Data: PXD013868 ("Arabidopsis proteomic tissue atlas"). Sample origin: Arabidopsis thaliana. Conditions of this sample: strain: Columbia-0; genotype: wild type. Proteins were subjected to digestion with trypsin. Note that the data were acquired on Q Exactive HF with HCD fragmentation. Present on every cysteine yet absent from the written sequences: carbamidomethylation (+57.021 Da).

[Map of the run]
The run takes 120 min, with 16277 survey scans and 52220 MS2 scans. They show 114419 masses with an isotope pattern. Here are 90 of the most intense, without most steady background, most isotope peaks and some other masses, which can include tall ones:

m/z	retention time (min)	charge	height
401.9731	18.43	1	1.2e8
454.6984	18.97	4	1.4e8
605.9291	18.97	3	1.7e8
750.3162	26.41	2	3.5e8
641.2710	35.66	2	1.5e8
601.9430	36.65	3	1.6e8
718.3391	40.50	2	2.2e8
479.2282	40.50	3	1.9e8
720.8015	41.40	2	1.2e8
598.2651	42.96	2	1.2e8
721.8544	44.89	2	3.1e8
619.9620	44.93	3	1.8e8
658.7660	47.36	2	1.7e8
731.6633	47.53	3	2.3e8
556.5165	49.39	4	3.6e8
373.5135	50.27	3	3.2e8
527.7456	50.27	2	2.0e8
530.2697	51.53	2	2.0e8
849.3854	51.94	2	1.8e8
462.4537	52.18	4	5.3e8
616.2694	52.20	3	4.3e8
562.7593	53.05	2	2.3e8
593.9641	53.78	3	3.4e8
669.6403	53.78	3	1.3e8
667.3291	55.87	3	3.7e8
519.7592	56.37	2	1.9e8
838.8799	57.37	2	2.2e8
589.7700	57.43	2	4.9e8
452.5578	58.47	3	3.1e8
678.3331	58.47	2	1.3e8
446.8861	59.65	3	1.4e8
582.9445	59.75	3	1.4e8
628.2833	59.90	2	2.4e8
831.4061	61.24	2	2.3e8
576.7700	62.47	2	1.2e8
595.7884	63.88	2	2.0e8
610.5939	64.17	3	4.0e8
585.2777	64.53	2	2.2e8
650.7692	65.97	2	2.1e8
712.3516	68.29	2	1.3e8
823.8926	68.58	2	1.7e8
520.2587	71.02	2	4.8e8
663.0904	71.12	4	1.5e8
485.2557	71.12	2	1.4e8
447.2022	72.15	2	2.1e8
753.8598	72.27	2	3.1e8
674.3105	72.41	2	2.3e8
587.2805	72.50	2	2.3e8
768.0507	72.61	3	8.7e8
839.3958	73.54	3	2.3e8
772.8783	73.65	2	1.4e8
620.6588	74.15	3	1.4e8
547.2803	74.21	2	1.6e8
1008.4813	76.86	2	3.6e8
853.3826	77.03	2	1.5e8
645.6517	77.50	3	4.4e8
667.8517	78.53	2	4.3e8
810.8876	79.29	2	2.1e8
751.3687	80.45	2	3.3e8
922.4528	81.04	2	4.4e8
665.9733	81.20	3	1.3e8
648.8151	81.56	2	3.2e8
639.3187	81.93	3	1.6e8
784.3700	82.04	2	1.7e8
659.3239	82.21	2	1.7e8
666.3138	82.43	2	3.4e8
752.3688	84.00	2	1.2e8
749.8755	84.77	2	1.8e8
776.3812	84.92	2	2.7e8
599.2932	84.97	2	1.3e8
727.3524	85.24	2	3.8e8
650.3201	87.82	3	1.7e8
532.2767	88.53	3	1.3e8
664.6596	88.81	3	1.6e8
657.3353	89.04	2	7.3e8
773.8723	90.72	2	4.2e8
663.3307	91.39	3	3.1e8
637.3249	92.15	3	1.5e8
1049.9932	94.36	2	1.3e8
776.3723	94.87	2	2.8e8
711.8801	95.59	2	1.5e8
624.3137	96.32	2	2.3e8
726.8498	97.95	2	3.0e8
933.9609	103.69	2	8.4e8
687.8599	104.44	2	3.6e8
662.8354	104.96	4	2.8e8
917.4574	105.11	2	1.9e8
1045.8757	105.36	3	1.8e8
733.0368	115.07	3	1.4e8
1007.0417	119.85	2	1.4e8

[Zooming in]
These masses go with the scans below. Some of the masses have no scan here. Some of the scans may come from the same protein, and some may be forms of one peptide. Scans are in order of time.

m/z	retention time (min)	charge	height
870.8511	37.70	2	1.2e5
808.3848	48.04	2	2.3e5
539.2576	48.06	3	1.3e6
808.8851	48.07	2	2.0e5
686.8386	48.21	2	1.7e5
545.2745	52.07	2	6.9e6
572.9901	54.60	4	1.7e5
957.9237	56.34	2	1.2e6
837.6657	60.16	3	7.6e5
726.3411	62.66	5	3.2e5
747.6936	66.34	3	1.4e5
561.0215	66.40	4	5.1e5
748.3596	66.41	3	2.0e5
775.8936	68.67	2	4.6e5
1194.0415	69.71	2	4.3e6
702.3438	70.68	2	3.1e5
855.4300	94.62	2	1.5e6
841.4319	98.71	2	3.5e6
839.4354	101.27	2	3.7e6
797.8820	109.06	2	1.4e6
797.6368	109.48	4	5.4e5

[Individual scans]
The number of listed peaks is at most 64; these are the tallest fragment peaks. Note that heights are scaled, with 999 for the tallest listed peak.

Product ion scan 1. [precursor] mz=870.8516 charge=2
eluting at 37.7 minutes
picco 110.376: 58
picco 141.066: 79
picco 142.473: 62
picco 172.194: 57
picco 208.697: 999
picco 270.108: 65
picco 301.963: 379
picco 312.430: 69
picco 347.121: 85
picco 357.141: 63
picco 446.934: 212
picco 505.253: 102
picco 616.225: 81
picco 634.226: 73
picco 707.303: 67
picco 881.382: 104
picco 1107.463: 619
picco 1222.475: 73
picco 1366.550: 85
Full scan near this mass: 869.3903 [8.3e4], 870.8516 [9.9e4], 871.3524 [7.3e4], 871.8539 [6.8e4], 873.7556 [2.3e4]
Fragment matches: y4 = 505.25, y6 +SN(deam) = 707.30, y8 +SS = 881.38, y10 +PE = 1107.46, y11 +D = 1222.48, y13 +GS = 1366.55, b7 = 634.23, b2-H2O = 141.07, b3-H2O = 270.11, b4-H2O = 357.14, b7-H2O = 616.23
Candidate: GTESGSDPESSSN(deam)GWSR
Match confidence: 85%
Other possibilities: none of these, probability 15%

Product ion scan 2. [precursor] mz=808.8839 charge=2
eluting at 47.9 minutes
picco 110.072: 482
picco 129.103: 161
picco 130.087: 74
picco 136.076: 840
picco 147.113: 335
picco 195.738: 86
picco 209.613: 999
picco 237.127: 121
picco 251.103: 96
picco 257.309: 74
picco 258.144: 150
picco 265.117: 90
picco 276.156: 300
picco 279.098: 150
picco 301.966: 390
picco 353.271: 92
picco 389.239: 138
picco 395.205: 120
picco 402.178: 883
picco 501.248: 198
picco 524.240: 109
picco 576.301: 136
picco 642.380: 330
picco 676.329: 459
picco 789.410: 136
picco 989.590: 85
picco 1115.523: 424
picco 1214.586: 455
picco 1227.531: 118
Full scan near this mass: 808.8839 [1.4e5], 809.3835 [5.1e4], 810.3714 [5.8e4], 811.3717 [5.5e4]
Fragment matches: y1 +K = 147.11, y2 +E = 276.16, y3 +L = 389.24, y6 +GPV = 642.38, y10 = 1115.52, y11 +V = 1214.59, y12++ +H = 676.33, b2 +TY = 265.12, b3 +H = 402.18, b4 +V = 501.25, b11 = 1227.53, y1-H2O = 129.10, y1-NH3 = 130.09, y2-H2O = 258.14, a2 = 237.13, immonium H = 110.07, immonium Y = 136.08
Candidate: TYHVNDEDGPVLEK via the M+1 peak
Match confidence: 99%

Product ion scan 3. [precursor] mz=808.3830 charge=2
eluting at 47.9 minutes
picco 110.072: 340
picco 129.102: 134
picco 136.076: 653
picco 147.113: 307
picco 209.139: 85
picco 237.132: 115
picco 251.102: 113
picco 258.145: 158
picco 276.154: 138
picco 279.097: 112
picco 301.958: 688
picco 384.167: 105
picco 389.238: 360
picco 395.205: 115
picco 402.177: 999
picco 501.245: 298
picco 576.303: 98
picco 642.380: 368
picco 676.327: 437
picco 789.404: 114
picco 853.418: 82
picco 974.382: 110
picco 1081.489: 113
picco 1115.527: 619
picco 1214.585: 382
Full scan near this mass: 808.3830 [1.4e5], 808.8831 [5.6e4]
Fragment matches: y1 +K = 147.11, y2 +E = 276.15, y3 +L = 389.24, y6 +GPV = 642.38, y10 = 1115.53, y11 +V = 1214.59, y12++ +H = 676.33, b3 +TYH = 402.18, b4 +V = 501.25, b8 = 974.38, y1-H2O = 129.10, y2-H2O = 258.15, b3-H2O = 384.17, int. HV-CO = 209.14, int. HV = 237.13, immonium H = 110.07, immonium Y = 136.08
Candidate: TYHVNDEDGPVLEK
Match confidence: 99%

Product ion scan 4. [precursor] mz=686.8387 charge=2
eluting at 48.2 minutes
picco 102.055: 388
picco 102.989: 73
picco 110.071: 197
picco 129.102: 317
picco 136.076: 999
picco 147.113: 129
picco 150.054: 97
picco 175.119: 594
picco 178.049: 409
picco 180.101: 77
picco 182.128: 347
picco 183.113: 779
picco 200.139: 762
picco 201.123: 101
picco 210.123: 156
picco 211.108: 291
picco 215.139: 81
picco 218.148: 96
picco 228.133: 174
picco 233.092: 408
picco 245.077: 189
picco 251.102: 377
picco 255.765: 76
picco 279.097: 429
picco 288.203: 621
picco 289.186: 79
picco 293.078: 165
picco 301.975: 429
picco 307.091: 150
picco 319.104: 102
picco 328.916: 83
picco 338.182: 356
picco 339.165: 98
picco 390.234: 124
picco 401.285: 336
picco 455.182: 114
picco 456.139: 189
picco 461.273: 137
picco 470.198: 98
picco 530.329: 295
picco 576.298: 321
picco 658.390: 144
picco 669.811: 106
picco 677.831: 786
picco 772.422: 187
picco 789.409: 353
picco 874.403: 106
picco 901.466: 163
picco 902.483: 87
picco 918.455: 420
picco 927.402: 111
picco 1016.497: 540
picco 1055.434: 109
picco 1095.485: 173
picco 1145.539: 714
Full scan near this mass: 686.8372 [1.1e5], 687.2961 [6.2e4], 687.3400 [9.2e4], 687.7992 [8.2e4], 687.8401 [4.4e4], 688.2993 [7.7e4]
Fragment matches: y1 +R = 175.12, y2 +L = 288.20, y3 +I = 401.29, y4 +E = 530.33, y5 +Q = 658.39, y6 +N = 772.42, y7 +E = 901.47, y8 +D = 1016.50, y9 +E = 1145.54, b2 +QV = 228.13, b2-H2O = 210.12, b2-NH3 = 211.11, b3-H2O = 339.17, b4-NH3 = 455.18, a2 = 200.14, p-H2O++ = 677.83, immonium E = 102.06
Candidate: QVEDENQEILR
Match confidence: 99%

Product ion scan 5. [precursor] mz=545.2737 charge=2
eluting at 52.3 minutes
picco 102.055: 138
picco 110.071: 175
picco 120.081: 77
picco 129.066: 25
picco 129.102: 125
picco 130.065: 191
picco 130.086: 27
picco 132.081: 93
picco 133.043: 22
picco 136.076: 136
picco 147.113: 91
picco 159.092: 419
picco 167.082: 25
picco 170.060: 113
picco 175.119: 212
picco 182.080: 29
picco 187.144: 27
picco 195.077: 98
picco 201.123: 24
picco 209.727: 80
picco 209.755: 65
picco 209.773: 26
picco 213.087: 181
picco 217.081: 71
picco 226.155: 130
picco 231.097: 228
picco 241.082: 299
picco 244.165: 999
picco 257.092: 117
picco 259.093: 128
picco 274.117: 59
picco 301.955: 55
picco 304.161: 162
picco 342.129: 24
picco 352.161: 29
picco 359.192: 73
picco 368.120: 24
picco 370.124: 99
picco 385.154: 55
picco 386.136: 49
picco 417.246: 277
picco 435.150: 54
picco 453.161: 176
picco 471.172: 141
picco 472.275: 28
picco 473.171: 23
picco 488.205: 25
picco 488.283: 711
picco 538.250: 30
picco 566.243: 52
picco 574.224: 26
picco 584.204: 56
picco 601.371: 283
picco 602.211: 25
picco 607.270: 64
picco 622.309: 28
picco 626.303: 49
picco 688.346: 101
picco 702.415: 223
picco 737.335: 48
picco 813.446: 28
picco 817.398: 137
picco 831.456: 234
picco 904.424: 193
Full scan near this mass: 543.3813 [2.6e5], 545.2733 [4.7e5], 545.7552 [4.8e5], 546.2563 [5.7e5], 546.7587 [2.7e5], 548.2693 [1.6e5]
Fragment matches: y1 +R = 175.12, y2 +E = 304.16, y3 +L = 417.25, y4 +A = 488.28, y5 +L = 601.37, y6 +T = 702.42, y7 +E = 831.46, b2 +EE = 259.09, y7-H2O = 813.45, b2-H2O = 241.08, b3-H2O = 370.12, b4-H2O = 471.17, a1 = 102.06, a2 = 231.10
Candidate: EEETLALER
Match confidence: 99%
Apparently also in the isolation window: WSESEIDPK [z=2] - y1 = 147.11, y2 = 244.17, b2 = 274.12, y3 = 359.19, y4 = 472.28, y7 = 817.40, y8 = 904.42

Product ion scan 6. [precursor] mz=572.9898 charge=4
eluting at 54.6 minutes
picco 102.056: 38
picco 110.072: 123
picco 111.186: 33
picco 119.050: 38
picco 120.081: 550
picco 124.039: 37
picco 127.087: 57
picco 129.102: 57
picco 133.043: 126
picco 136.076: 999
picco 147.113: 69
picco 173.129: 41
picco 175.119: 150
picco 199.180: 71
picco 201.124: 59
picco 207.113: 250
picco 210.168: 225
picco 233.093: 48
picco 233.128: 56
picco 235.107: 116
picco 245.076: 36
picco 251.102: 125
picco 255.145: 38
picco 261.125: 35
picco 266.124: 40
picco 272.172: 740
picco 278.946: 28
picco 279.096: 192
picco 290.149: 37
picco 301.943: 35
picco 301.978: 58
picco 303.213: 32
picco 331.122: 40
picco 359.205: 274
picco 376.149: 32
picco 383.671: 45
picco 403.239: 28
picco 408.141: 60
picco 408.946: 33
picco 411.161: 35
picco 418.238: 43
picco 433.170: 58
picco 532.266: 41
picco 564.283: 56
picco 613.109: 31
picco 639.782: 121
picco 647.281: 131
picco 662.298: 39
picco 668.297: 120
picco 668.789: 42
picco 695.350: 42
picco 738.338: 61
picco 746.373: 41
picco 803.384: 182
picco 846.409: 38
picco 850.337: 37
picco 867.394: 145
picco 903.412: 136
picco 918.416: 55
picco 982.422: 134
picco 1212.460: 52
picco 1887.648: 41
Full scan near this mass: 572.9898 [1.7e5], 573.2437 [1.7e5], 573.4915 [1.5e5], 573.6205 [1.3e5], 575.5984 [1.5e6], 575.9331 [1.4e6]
Fragment matches: y1 +K = 147.11, y2 +R = 303.21, y3 +D = 418.24, y5 +ED = 662.30, y7 +PS = 846.41, y8 +G = 903.41, y11++ +PYD = 639.78, y12++ +G = 668.30, y1-H2O = 129.10, int. GHA = 266.12, int. PYD = 376.15, int. GPYD = 433.17, immonium E = 102.06, immonium H = 110.07, immonium F = 120.08, immonium C(cam) = 133.04, immonium Y = 136.08
Candidate: YGHAMSFCGPYDGPSEDDRK
Match confidence: 90%

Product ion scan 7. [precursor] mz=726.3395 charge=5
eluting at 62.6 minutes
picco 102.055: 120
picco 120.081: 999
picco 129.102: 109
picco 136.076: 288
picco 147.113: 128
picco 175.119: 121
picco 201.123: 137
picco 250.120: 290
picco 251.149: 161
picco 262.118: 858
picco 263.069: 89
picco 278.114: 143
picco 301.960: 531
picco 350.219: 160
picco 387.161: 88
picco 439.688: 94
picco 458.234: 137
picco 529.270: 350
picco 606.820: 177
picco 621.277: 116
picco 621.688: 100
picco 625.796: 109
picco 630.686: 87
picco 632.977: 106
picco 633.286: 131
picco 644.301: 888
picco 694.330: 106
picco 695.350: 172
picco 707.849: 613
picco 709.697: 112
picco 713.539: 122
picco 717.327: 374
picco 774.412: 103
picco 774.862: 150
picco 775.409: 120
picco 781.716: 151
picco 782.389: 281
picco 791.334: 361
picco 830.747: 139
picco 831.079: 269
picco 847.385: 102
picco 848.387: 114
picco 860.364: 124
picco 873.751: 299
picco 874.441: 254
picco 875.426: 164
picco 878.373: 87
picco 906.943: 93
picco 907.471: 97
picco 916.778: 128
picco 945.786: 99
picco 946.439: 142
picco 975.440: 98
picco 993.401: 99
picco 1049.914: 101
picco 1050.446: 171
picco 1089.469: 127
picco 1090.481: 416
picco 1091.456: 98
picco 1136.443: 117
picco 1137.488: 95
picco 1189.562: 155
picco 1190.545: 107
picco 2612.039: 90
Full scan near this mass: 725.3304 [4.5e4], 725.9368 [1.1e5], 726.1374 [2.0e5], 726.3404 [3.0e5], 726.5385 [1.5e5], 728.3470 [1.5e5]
Fragment matches: y1 +R = 175.12, y7 = 774.41, y11++ = 606.82, y13++ +SD = 707.85, y17++ = 906.94, y20+++ +GEK = 709.70, y22+++ +SE = 781.72, y23+++ +F = 830.75, y24+++ +E = 873.75, y25+++ +E = 916.78, y26+++ +S = 945.79, y30+++ = 1090.48, b4 = 458.23, b5 +A = 529.27, b6 +D = 644.30, b7 +M(ox) = 791.33, b8 +S = 878.37, b8++ = 439.69, b10 +EE = 1136.44, b18++ = 993.40, b7-H2O++ = 387.16, b8-H2O = 860.36, int. IS = 201.12, int. DM(ox) = 263.07, immonium E = 102.06, immonium F = 120.08, y7 M+1 = 775.41, y23+++ M+1 = 831.08
Candidate: REATADM(ox)SEEFSEGEKGDIISDISTHGESTKPR via the M+2 peak
Match confidence: 99%

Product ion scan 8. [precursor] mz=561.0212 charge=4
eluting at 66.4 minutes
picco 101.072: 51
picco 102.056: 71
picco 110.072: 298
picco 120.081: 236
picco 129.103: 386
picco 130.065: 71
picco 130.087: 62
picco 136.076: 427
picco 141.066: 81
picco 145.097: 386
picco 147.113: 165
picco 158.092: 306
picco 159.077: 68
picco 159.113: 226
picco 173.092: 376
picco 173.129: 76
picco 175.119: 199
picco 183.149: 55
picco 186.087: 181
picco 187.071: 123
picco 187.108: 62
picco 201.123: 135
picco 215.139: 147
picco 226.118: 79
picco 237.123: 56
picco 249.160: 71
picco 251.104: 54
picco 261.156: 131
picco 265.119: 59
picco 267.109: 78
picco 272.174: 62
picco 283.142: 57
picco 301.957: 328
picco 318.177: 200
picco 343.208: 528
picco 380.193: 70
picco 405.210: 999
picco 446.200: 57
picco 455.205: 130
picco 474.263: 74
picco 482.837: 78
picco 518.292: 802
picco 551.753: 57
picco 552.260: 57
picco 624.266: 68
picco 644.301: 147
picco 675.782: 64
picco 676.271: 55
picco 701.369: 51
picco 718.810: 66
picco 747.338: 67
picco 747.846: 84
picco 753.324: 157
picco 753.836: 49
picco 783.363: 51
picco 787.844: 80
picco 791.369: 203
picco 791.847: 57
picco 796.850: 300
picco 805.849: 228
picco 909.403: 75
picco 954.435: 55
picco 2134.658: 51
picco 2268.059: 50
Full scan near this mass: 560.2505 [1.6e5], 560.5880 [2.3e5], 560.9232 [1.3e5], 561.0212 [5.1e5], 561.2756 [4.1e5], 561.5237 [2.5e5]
Fragment matches: y1 +K = 147.11, y2 +N = 261.16, y3 +G = 318.18, y4 +S = 405.21, y5 +L = 518.29, y13++ = 701.37, b3 +IEH = 380.19, b5 +ED = 624.27, b12++ = 718.81, b14++ +SS = 805.85, y1-H2O = 129.10, y1-NH3 = 130.09, b13-H2O++ = 753.32, b14-H2O++ = 796.85, a2 = 215.14, immonium E = 102.06, immonium H = 110.07
Candidate: IEHEDSEDDRPLSSILSGNK
Match confidence: 99%
Apparently also in the isolation window: NADSLSHYFGEDPAR [z=3] - y1 = 175.12, b2 = 186.09, y3 = 343.21, y6 = 644.30, y7 = 791.37, y8 = 954.44

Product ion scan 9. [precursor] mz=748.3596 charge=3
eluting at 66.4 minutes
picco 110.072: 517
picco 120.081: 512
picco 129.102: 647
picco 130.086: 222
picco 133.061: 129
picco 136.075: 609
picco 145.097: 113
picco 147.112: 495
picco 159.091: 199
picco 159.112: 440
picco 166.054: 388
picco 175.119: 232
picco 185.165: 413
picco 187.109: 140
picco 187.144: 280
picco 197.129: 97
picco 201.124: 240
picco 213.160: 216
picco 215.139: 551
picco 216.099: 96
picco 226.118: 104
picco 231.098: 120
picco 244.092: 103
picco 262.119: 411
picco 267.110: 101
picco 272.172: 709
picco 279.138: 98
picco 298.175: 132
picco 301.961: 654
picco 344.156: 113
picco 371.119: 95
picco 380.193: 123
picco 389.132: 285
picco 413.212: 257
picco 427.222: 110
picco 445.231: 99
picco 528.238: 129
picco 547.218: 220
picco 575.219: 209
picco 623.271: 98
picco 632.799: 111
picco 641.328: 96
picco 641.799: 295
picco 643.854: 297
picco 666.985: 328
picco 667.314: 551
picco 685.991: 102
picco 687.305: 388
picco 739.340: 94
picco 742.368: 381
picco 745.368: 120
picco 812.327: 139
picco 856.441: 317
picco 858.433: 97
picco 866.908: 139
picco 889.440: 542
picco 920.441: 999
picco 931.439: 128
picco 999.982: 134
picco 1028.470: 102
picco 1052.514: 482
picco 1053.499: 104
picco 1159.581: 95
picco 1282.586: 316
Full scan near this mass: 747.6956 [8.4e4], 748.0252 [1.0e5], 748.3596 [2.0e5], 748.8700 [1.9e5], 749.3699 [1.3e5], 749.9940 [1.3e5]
Fragment matches: y1 +K = 147.11, y12++ = 643.85, y16++ = 866.91, y17++ +E = 931.44, y18+++ +H = 666.99, b3 +IEH = 380.19, y1-H2O = 129.10, y1-NH3 = 130.09, a2 = 215.14, immonium H = 110.07, y18+++ M+1 = 667.31
Candidate: IEHEDSEDDRPLSSILSGNK via the M+2 peak
Match confidence: 90%

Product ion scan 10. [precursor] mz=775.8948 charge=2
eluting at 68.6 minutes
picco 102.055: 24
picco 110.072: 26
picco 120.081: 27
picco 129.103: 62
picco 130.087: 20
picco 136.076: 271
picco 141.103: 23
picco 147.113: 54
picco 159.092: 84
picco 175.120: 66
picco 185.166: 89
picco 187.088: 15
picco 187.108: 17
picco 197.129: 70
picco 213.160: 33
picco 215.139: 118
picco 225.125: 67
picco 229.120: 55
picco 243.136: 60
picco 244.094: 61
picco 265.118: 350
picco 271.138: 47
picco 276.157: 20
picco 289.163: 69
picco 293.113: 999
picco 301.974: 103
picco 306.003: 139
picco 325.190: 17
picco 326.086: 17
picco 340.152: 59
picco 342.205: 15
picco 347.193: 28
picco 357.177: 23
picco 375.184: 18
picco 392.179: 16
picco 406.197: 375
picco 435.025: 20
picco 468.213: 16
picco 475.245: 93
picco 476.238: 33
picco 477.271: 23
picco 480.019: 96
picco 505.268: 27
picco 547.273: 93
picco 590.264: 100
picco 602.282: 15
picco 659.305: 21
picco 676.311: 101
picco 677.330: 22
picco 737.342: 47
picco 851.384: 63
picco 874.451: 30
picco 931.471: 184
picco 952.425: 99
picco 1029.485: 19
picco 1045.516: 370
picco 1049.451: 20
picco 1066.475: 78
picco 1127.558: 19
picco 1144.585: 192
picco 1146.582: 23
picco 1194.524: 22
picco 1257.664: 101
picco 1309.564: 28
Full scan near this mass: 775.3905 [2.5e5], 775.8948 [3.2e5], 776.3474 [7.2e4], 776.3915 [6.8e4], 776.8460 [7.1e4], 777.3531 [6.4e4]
Fragment matches: y1 +K = 147.11, y2 +E = 276.16, y3 +A = 347.19, y4 +E = 476.24, y5 +A = 547.27, y6 +E = 676.31, y9 +GVV = 931.47, y10 +N = 1045.52, y11 +V = 1144.59, y12 +I = 1257.66, b2 +YE = 293.11, b3 +I = 406.20, b4 +V = 505.27, b8 = 874.45, y1-H2O = 129.10, y1-NH3 = 130.09, y11-NH3 = 1127.56, b5-NH3 = 602.28, b6-NH3 = 659.31, a2 = 265.12, a4 = 477.27, int. IV-CO = 185.17, int. IV = 213.16, int. EI-CO = 215.14, int. EI-H2O = 225.13, int. VE = 229.12, int. EI = 243.14, int. VNG = 271.14, int. EIV = 342.21, immonium E = 102.06, immonium Y = 136.08
Candidate: YEIVNGVVEAEAEK via the M+1 peak
Match confidence: 99%

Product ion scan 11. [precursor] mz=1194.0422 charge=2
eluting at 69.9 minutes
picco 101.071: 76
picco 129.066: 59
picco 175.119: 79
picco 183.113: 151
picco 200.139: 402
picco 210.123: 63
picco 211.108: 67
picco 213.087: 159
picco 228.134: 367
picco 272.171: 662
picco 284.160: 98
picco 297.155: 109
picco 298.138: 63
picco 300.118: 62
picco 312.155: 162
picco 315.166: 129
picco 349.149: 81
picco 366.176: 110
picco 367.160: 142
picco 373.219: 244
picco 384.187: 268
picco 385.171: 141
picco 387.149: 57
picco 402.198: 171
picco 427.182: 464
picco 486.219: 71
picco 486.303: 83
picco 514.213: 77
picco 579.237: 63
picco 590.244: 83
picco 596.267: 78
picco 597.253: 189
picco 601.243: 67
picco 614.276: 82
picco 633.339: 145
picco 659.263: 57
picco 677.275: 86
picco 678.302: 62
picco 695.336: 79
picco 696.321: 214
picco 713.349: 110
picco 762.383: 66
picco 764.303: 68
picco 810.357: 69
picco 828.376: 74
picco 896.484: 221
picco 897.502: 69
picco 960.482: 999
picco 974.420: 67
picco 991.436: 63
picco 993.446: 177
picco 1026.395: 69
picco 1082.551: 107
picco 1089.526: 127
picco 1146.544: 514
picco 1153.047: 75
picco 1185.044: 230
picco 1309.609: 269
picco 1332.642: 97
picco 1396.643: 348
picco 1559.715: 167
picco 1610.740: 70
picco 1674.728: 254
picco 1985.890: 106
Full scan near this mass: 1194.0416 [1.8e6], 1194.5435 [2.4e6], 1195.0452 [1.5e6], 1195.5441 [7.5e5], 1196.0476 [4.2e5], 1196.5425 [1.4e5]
Fragment matches: y1 +R = 175.12, y2 +P = 272.17, y3 +T = 373.22, y4 +L = 486.30, y5 +M(ox) = 633.34, y6 +E = 762.38, y8 +PT = 960.48, y9 +E = 1089.53, y10 +G = 1146.54, y11 +Y = 1309.61, y12 +S = 1396.64, y13 +Y = 1559.72, y14 +D = 1674.73, y17 +PDV = 1985.89, y17++ = 993.45, b2 +QV = 228.13, b3 +S = 315.17, b4 +S = 402.20, b6 +PD = 614.28, b7 +V = 713.35, b8 +D = 828.38, b9 +Y = 991.44, y8-CH4SO = 896.48, y10-CH4SO = 1082.55, y12-CH4SO = 1332.64, y14-CH4SO = 1610.74, b2-H2O = 210.12, b2-NH3 = 211.11, b3-H2O = 297.16, b3-NH3 = 298.14, b4-H2O = 384.19, b4-NH3 = 385.17, b6-H2O = 596.27, b6-NH3 = 597.25, b7-H2O = 695.34, b7-NH3 = 696.32, b8-H2O = 810.36, a1 = 101.07, a2 = 200.14, p-H2O++ = 1185.04, int. PD = 213.09, int. SPD = 300.12, int. PDV = 312.16, int. SSPD = 387.15, int. PDVD = 427.18, int. PDVDY = 590.24, int. PDVDYS = 677.28
Candidate: QVSSPDVDYSYGEPTEM(ox)LTPR
Match confidence: 99%

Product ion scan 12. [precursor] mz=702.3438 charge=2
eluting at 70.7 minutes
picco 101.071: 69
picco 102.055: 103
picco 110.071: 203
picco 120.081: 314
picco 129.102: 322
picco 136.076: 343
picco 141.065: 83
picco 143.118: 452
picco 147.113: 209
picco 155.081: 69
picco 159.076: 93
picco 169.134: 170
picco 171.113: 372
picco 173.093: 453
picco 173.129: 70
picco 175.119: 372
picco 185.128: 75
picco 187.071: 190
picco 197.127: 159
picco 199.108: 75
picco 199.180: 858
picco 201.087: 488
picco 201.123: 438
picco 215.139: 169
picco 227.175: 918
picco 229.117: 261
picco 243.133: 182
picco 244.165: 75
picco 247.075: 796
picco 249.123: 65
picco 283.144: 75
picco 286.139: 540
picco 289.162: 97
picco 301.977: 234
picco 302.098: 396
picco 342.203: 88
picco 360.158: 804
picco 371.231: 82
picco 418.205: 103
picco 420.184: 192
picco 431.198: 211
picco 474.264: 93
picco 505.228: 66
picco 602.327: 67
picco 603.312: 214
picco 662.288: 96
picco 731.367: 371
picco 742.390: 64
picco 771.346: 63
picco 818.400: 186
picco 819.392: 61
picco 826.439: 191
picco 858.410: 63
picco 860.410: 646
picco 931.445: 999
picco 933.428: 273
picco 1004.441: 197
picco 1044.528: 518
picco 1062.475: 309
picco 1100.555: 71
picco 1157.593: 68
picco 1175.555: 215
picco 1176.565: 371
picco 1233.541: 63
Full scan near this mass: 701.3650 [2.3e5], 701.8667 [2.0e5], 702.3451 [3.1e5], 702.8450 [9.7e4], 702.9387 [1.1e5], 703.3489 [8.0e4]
Fragment matches: y1 +R = 175.12, y4 +AVE = 474.26, y5 +E = 603.31, y6 +Q = 731.37, y7 +E = 860.41, y8 +A = 931.45, y9 +L = 1044.53, b2 +MD = 247.08, b3 +I = 360.16, int. DIL = 342.20, immonium Q = 101.07, immonium E = 102.06
Candidate: MDILAEQEAVER
Match confidence: 99%
Apparently also in the isolation window: LLLEDDTAIENR [z=2] - b2 = 227.18, y2 = 289.16, y3 = 418.21, y5 = 602.33, y7 = 818.40, y8 = 933.43, y9 = 1062.48, y10 = 1175.56

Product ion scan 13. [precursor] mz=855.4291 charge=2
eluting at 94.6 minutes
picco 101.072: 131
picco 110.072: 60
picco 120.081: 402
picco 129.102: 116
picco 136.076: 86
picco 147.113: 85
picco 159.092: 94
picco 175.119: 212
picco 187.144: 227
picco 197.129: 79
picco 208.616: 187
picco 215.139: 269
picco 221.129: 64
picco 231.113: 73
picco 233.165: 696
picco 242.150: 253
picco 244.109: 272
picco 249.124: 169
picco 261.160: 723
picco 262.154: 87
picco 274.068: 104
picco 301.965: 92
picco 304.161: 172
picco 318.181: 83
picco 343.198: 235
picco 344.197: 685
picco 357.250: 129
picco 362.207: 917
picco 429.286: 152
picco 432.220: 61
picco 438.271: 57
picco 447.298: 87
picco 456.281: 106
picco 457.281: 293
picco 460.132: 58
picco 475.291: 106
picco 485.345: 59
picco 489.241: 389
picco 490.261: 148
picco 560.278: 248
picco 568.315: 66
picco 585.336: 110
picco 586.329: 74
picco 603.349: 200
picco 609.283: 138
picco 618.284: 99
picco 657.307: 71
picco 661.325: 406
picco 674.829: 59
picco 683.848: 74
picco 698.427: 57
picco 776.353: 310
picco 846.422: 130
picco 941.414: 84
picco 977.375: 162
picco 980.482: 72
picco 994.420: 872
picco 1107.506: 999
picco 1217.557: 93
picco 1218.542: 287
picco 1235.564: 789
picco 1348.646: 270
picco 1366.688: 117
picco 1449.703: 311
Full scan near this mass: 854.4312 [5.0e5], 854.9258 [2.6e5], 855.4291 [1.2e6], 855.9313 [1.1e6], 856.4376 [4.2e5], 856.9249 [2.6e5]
Fragment matches: y1 +R = 175.12, y2 +E = 304.16, y3 +Q = 432.22, y4 +G = 489.24, y5 +A = 560.28, y6 +T = 661.33, y7 +D = 776.35, y8 +W(diox) = 994.42, y9 +I = 1107.51, y10 +Q = 1235.56, y10++ = 618.28, y11 +L = 1348.65, y11++ = 674.83, y12 +T = 1449.70, b2 +IF = 261.16, b3 +T = 362.21, b4 +L = 475.29, b5 +Q = 603.35, y10-H2O = 1217.56, y10-NH3 = 1218.54, y10-H2O++ = 609.28, b3-H2O = 344.20, b4-H2O = 457.28, b5-H2O = 585.34, b5-NH3 = 586.33, b6-H2O = 698.43, a2 = 233.17, a4 = 447.30, p-H2O++ = 846.42, int. TL-CO = 187.14, int. TL-H2O = 197.13, int. TL = 215.14, int. FT-CO = 221.13, int. FT-H2O = 231.11, int. LQ = 242.15, int. FT = 249.12, int. TLQ = 343.20, int. TLQI = 456.28, immonium Q = 101.07, immonium F = 120.08, immonium W = 159.09
Candidate: IFTLQIW(diox)DTAGQER
Match confidence: 55%
Other possibilities: LFTLQIW(diox)DTAGQER, probability 35%
The sequence fits with Ile and with Leu.

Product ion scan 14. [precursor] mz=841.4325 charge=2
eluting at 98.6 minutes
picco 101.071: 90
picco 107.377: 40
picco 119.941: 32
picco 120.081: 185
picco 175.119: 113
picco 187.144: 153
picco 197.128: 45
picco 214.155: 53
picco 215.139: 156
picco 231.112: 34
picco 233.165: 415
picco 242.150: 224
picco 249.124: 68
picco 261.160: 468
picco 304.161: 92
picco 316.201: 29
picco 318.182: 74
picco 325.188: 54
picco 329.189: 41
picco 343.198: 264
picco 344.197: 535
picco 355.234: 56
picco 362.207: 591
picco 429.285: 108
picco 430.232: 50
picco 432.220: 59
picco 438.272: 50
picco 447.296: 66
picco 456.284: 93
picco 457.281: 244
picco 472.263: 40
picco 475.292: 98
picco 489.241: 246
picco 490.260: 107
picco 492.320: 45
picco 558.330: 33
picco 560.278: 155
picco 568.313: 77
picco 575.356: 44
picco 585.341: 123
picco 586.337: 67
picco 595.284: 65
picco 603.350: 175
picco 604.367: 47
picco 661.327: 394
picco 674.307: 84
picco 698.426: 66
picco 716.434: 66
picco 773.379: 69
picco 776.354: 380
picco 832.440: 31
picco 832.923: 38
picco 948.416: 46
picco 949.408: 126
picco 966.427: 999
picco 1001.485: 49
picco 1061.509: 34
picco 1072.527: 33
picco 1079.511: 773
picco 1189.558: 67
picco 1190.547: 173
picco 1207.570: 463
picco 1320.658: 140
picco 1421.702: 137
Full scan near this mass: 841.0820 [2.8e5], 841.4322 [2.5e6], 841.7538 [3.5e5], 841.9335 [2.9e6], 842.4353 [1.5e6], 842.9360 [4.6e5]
Fragment matches: y1 +R = 175.12, y2 +E = 304.16, y3 +Q = 432.22, y4 +G = 489.24, y5 +A = 560.28, y6 +T = 661.33, y7 +D = 776.35, y8 +W(kyn) = 966.43, y9 +I = 1079.51, y10 +Q = 1207.57, y11 +L = 1320.66, y12 +T = 1421.70, b2 +IF = 261.16, b3 +T = 362.21, b4 +L = 475.29, b5 +Q = 603.35, b6 +I = 716.43, y8-H2O = 948.42, y8-NH3 = 949.41, y9-H2O = 1061.51, y10-H2O = 1189.56, y10-NH3 = 1190.55, y10-H2O++ = 595.28, b3-H2O = 344.20, b4-H2O = 457.28, b5-H2O = 585.34, b6-H2O = 698.43, a2 = 233.17, a4 = 447.30, a5 = 575.36, p-NH3++ = 832.92, int. TL-CO = 187.14, int. TL-H2O = 197.13, int. LQ-CO = 214.16, int. TL = 215.14, int. FT-H2O = 231.11, int. LQ = 242.15, int. FT = 249.12, int. TLQ-H2O = 325.19, int. TLQ = 343.20, int. LQI = 355.23, int. TLQI = 456.28, immonium Q = 101.07, immonium F = 120.08
Candidate: IFTLQIW(kyn)DTAGQER
Match confidence: 55%
Other possibilities: LFTLQIW(kyn)DTAGQER, probability 35%
The sequence fits with Ile and with Leu.

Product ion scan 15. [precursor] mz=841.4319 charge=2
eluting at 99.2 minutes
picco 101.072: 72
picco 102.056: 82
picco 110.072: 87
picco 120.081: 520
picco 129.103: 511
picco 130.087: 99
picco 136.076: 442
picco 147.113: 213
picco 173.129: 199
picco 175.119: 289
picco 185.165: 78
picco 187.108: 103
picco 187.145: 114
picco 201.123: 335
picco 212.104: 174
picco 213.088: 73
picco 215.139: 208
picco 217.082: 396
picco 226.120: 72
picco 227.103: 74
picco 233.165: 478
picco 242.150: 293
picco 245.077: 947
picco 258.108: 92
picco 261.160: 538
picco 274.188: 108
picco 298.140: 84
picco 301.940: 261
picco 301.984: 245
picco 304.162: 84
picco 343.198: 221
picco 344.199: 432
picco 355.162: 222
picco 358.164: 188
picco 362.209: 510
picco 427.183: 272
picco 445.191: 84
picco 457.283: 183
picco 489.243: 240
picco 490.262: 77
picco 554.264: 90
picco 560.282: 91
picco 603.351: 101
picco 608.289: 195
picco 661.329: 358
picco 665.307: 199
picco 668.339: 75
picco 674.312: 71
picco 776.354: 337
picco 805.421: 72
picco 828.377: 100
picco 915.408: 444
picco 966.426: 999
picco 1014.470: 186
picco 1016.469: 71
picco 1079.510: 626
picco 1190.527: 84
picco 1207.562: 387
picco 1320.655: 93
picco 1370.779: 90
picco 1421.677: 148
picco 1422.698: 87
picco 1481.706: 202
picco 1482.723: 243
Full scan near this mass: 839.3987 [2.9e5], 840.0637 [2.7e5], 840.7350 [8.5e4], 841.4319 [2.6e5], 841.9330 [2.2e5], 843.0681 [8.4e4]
Fragment matches: y1 +R = 175.12, y2 +E = 304.16, y4 +GQ = 489.24, y5 +A = 560.28, y6 +T = 661.33, y7 +D = 776.35, y8 +W(kyn) = 966.43, y9 +I = 1079.51, y10 +Q = 1207.56, y11 +L = 1320.66, b2 +IF = 261.16, b3 +T = 362.21, b5 +LQ = 603.35, b3-H2O = 344.20, b4-H2O = 457.28, a2 = 233.17, int. TL-CO = 187.15, int. TL = 215.14, int. DT = 217.08, int. LQ = 242.15, int. QE = 258.11, int. TLQ = 343.20, immonium Q = 101.07, immonium E = 102.06, immonium F = 120.08
Candidate: IFTLQIW(kyn)DTAGQER
Match confidence: 55%
Other possibilities: LFTLQIW(kyn)DTAGQER, probability 35%
The sequence fits with Ile and with Leu.

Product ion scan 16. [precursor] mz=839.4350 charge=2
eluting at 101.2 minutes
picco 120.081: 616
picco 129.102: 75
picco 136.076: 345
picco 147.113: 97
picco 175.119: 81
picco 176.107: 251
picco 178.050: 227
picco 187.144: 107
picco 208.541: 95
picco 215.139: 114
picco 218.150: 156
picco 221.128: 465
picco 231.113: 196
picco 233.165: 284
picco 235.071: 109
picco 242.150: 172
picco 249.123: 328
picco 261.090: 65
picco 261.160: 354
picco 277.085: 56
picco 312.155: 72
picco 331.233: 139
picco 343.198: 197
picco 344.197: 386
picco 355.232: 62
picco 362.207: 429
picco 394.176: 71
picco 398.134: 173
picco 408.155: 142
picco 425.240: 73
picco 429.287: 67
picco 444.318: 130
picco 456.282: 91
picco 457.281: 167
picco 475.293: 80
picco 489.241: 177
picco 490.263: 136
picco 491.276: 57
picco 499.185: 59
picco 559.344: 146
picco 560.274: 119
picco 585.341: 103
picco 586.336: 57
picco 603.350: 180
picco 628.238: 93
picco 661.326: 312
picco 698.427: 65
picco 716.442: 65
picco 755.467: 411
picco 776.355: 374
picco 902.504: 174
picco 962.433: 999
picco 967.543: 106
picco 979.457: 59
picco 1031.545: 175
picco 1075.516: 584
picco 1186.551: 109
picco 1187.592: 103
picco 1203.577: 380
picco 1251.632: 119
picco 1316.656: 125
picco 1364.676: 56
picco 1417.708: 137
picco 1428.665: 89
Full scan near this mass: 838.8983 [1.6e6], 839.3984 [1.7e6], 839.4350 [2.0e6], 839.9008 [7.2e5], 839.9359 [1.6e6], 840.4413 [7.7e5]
Fragment matches: y1 +R = 175.12, y4 +GQE = 489.24, y5 +A = 560.27, y6 +T = 661.33, y7 +D = 776.36, y8 +W = 962.43, y9 +I = 1075.52, y10 +Q = 1203.58, y11 +L = 1316.66, y12 +T = 1417.71, b2 +IF = 261.16, b3 +T = 362.21, b4 +L = 475.29, b5 +Q = 603.35, y10-NH3 = 1186.55, b3-H2O = 344.20, b4-H2O = 457.28, b5-H2O = 585.34, b6-H2O = 698.43, a2 = 233.17, int. TL-CO = 187.14, int. TL = 215.14, int. FT-CO = 221.13, int. FT-H2O = 231.11, int. LQ = 242.15, int. FT = 249.12, int. TLQ = 343.20, int. LQI = 355.23, int. TLQI = 456.28, int. FTLQ = 490.26, immonium F = 120.08
Candidate: IFTLQIWDTAGQER
Match confidence: 50%
Other possibilities: LFTLQIWDTAGQER, probability 50%
The sequence fits with Ile and with Leu.

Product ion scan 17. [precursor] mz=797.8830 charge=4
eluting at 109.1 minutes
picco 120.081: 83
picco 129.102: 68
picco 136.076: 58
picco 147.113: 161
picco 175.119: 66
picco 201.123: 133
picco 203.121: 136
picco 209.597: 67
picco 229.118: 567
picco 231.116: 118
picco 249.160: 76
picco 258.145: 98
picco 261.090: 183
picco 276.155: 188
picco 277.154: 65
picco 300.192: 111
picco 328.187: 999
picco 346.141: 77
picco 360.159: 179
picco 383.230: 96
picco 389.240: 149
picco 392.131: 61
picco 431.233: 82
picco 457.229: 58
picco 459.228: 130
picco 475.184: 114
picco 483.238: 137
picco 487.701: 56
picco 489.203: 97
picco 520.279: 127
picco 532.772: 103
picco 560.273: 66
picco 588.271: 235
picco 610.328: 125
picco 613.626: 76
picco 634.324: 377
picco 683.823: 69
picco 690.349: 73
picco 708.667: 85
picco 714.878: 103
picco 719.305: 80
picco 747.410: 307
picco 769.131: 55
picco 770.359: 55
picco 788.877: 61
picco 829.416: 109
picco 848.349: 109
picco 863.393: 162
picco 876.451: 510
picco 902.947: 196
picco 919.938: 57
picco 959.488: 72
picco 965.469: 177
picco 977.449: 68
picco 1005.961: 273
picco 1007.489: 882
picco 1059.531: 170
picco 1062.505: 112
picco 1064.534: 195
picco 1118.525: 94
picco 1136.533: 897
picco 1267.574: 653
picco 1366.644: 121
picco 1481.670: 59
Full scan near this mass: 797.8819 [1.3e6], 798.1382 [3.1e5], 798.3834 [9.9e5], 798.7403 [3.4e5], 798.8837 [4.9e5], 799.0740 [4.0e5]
Fragment matches: y1 +R = 175.12, y7++ = 487.70, y12++ = 770.36, y14++ +GE = 863.39, y15++ +I = 919.94, y15+++ = 613.63, y16++ +D = 977.45, y17++ +G = 1005.96, y18++ +I = 1062.51, y18+++ = 708.67, b5 = 610.33, b8 +PEE = 965.47, b8++ = 483.24, b9 +V = 1064.53, b9++ = 532.77
Candidate: DQRPLPEEVIGDIGEHLTTIHLNCCDR via the M+1 peak
Match confidence: 90%

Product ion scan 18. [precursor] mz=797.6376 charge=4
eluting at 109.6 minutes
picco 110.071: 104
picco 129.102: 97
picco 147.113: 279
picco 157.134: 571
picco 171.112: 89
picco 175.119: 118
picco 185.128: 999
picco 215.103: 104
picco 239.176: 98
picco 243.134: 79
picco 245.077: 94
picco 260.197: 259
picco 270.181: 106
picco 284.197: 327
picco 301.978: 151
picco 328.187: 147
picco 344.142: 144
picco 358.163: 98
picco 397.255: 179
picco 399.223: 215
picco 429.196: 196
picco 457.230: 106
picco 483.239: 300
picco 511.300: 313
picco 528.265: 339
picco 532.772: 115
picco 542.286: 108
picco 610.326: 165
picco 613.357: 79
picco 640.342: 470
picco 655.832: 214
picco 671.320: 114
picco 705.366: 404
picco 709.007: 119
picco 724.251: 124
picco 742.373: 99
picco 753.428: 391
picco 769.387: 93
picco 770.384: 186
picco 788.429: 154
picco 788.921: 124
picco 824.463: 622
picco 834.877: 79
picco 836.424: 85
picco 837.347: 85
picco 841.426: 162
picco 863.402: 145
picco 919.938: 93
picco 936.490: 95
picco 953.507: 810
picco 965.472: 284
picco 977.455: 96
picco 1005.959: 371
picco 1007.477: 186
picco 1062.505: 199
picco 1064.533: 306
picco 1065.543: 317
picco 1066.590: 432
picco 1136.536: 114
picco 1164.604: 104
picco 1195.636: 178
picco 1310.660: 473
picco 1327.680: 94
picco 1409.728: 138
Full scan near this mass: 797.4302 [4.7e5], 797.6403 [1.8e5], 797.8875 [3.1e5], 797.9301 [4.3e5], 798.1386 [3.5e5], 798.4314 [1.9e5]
Fragment matches: y1 +R = 175.12, y5 = 724.25, y6 +L = 837.35, y13++ = 834.88, y14++ +G = 863.40, y15++ +I = 919.94, y16++ +D = 977.46, y17++ +G = 1005.96, y18++ +I = 1062.51, b5 = 610.33, b7 +PE = 836.42, b8 +E = 965.47, b8++ = 483.24, b9 +V = 1064.53, b9++ = 532.77, immonium H = 110.07, b9 M+1 = 1065.54
Candidate: DQRPLPEEVIGDIGEHLTTIHLNCCDR
Match confidence: 90%

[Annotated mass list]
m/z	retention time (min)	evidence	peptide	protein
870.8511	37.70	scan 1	GTESGSDPESSSN(deam)GWSR	CRL
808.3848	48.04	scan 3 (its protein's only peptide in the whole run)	TYHVNDEDGPVLEK	NAP1;4 (rests on one peptide)
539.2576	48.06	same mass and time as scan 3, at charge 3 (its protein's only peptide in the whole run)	TYHVNDEDGPVLEK	NAP1;4 (rests on one peptide)
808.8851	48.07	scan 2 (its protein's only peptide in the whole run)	TYHVNDEDGPVLEK via the M+1 peak	NAP1;4 (rests on one peptide)
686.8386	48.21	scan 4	QVEDENQEILR	SLH domain-containing protein (Q9FHB9)
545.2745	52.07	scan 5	EEETLALER	SLH domain-containing protein (Q9FHB9)
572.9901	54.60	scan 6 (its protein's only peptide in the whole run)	YGHAMSFCGPYDGPSEDDRK	MLO9 (rests on one peptide)
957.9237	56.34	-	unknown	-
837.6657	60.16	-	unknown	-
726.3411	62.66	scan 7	REATADM(ox)SEEFSEGEKGDIISDISTHGESTKPR via the M+2 peak	SPS1
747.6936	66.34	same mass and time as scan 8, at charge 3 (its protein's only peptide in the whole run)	IEHEDSEDDRPLSSILSGNK	TOP1A (rests on one peptide)
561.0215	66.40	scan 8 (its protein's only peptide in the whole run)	IEHEDSEDDRPLSSILSGNK	TOP1A (rests on one peptide)
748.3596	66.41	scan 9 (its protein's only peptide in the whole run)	IEHEDSEDDRPLSSILSGNK via the M+2 peak	TOP1A (rests on one peptide)
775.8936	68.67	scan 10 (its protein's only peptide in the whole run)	YEIVNGVVEAEAEK via the M+1 peak	NAP1;4 (rests on one peptide)
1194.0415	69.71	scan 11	QVSSPDVDYSYGEPTEM(ox)LTPR	SPS1
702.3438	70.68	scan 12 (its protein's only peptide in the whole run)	MDILAEQEAVER	OSCA1.7 (rests on one peptide)
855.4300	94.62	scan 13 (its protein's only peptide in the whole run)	IFTLQIW(diox)DTAGQER (I or L uncertain)	RABG3E (or a close relative) (rests on one peptide)
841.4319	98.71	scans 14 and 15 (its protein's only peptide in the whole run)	IFTLQIW(kyn)DTAGQER (I or L uncertain)	RABG3E (or a close relative) (rests on one peptide)
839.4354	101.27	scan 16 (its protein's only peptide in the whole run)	IFTLQIWDTAGQER (I or L uncertain)	RABG3E (or a close relative) (rests on one peptide)
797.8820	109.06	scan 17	DQRPLPEEVIGDIGEHLTTIHLNCCDR via the M+1 peak	CRL
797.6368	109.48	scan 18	DQRPLPEEVIGDIGEHLTTIHLNCCDR	CRL

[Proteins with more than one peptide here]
- Scans 1, 17 and 18: 2 peptides of Chromophore lyase CRL, chloroplastic (CRL, Q9FI46). These scans cover residues 2-18 and 147-173 of its 269 residues.
- Scans 2, 3 and 10: 2 peptides of Nucleosome assembly protein 1;4 (NAP1;4, F4JEI8). These scans cover residues 100-113 and 180-193 of its 317 residues.
- Scans 4 and 5: 2 peptides of SLH domain-containing protein (Q9FHB9). These scans cover residues 545-553 and 599-609 of its 790 residues.
- Scans 7 and 11: 2 peptides of Sucrose-phosphate synthase 1 (SPS1, Q94BT0). These scans cover residues 114-146 and 221-241 of its 1043 residues.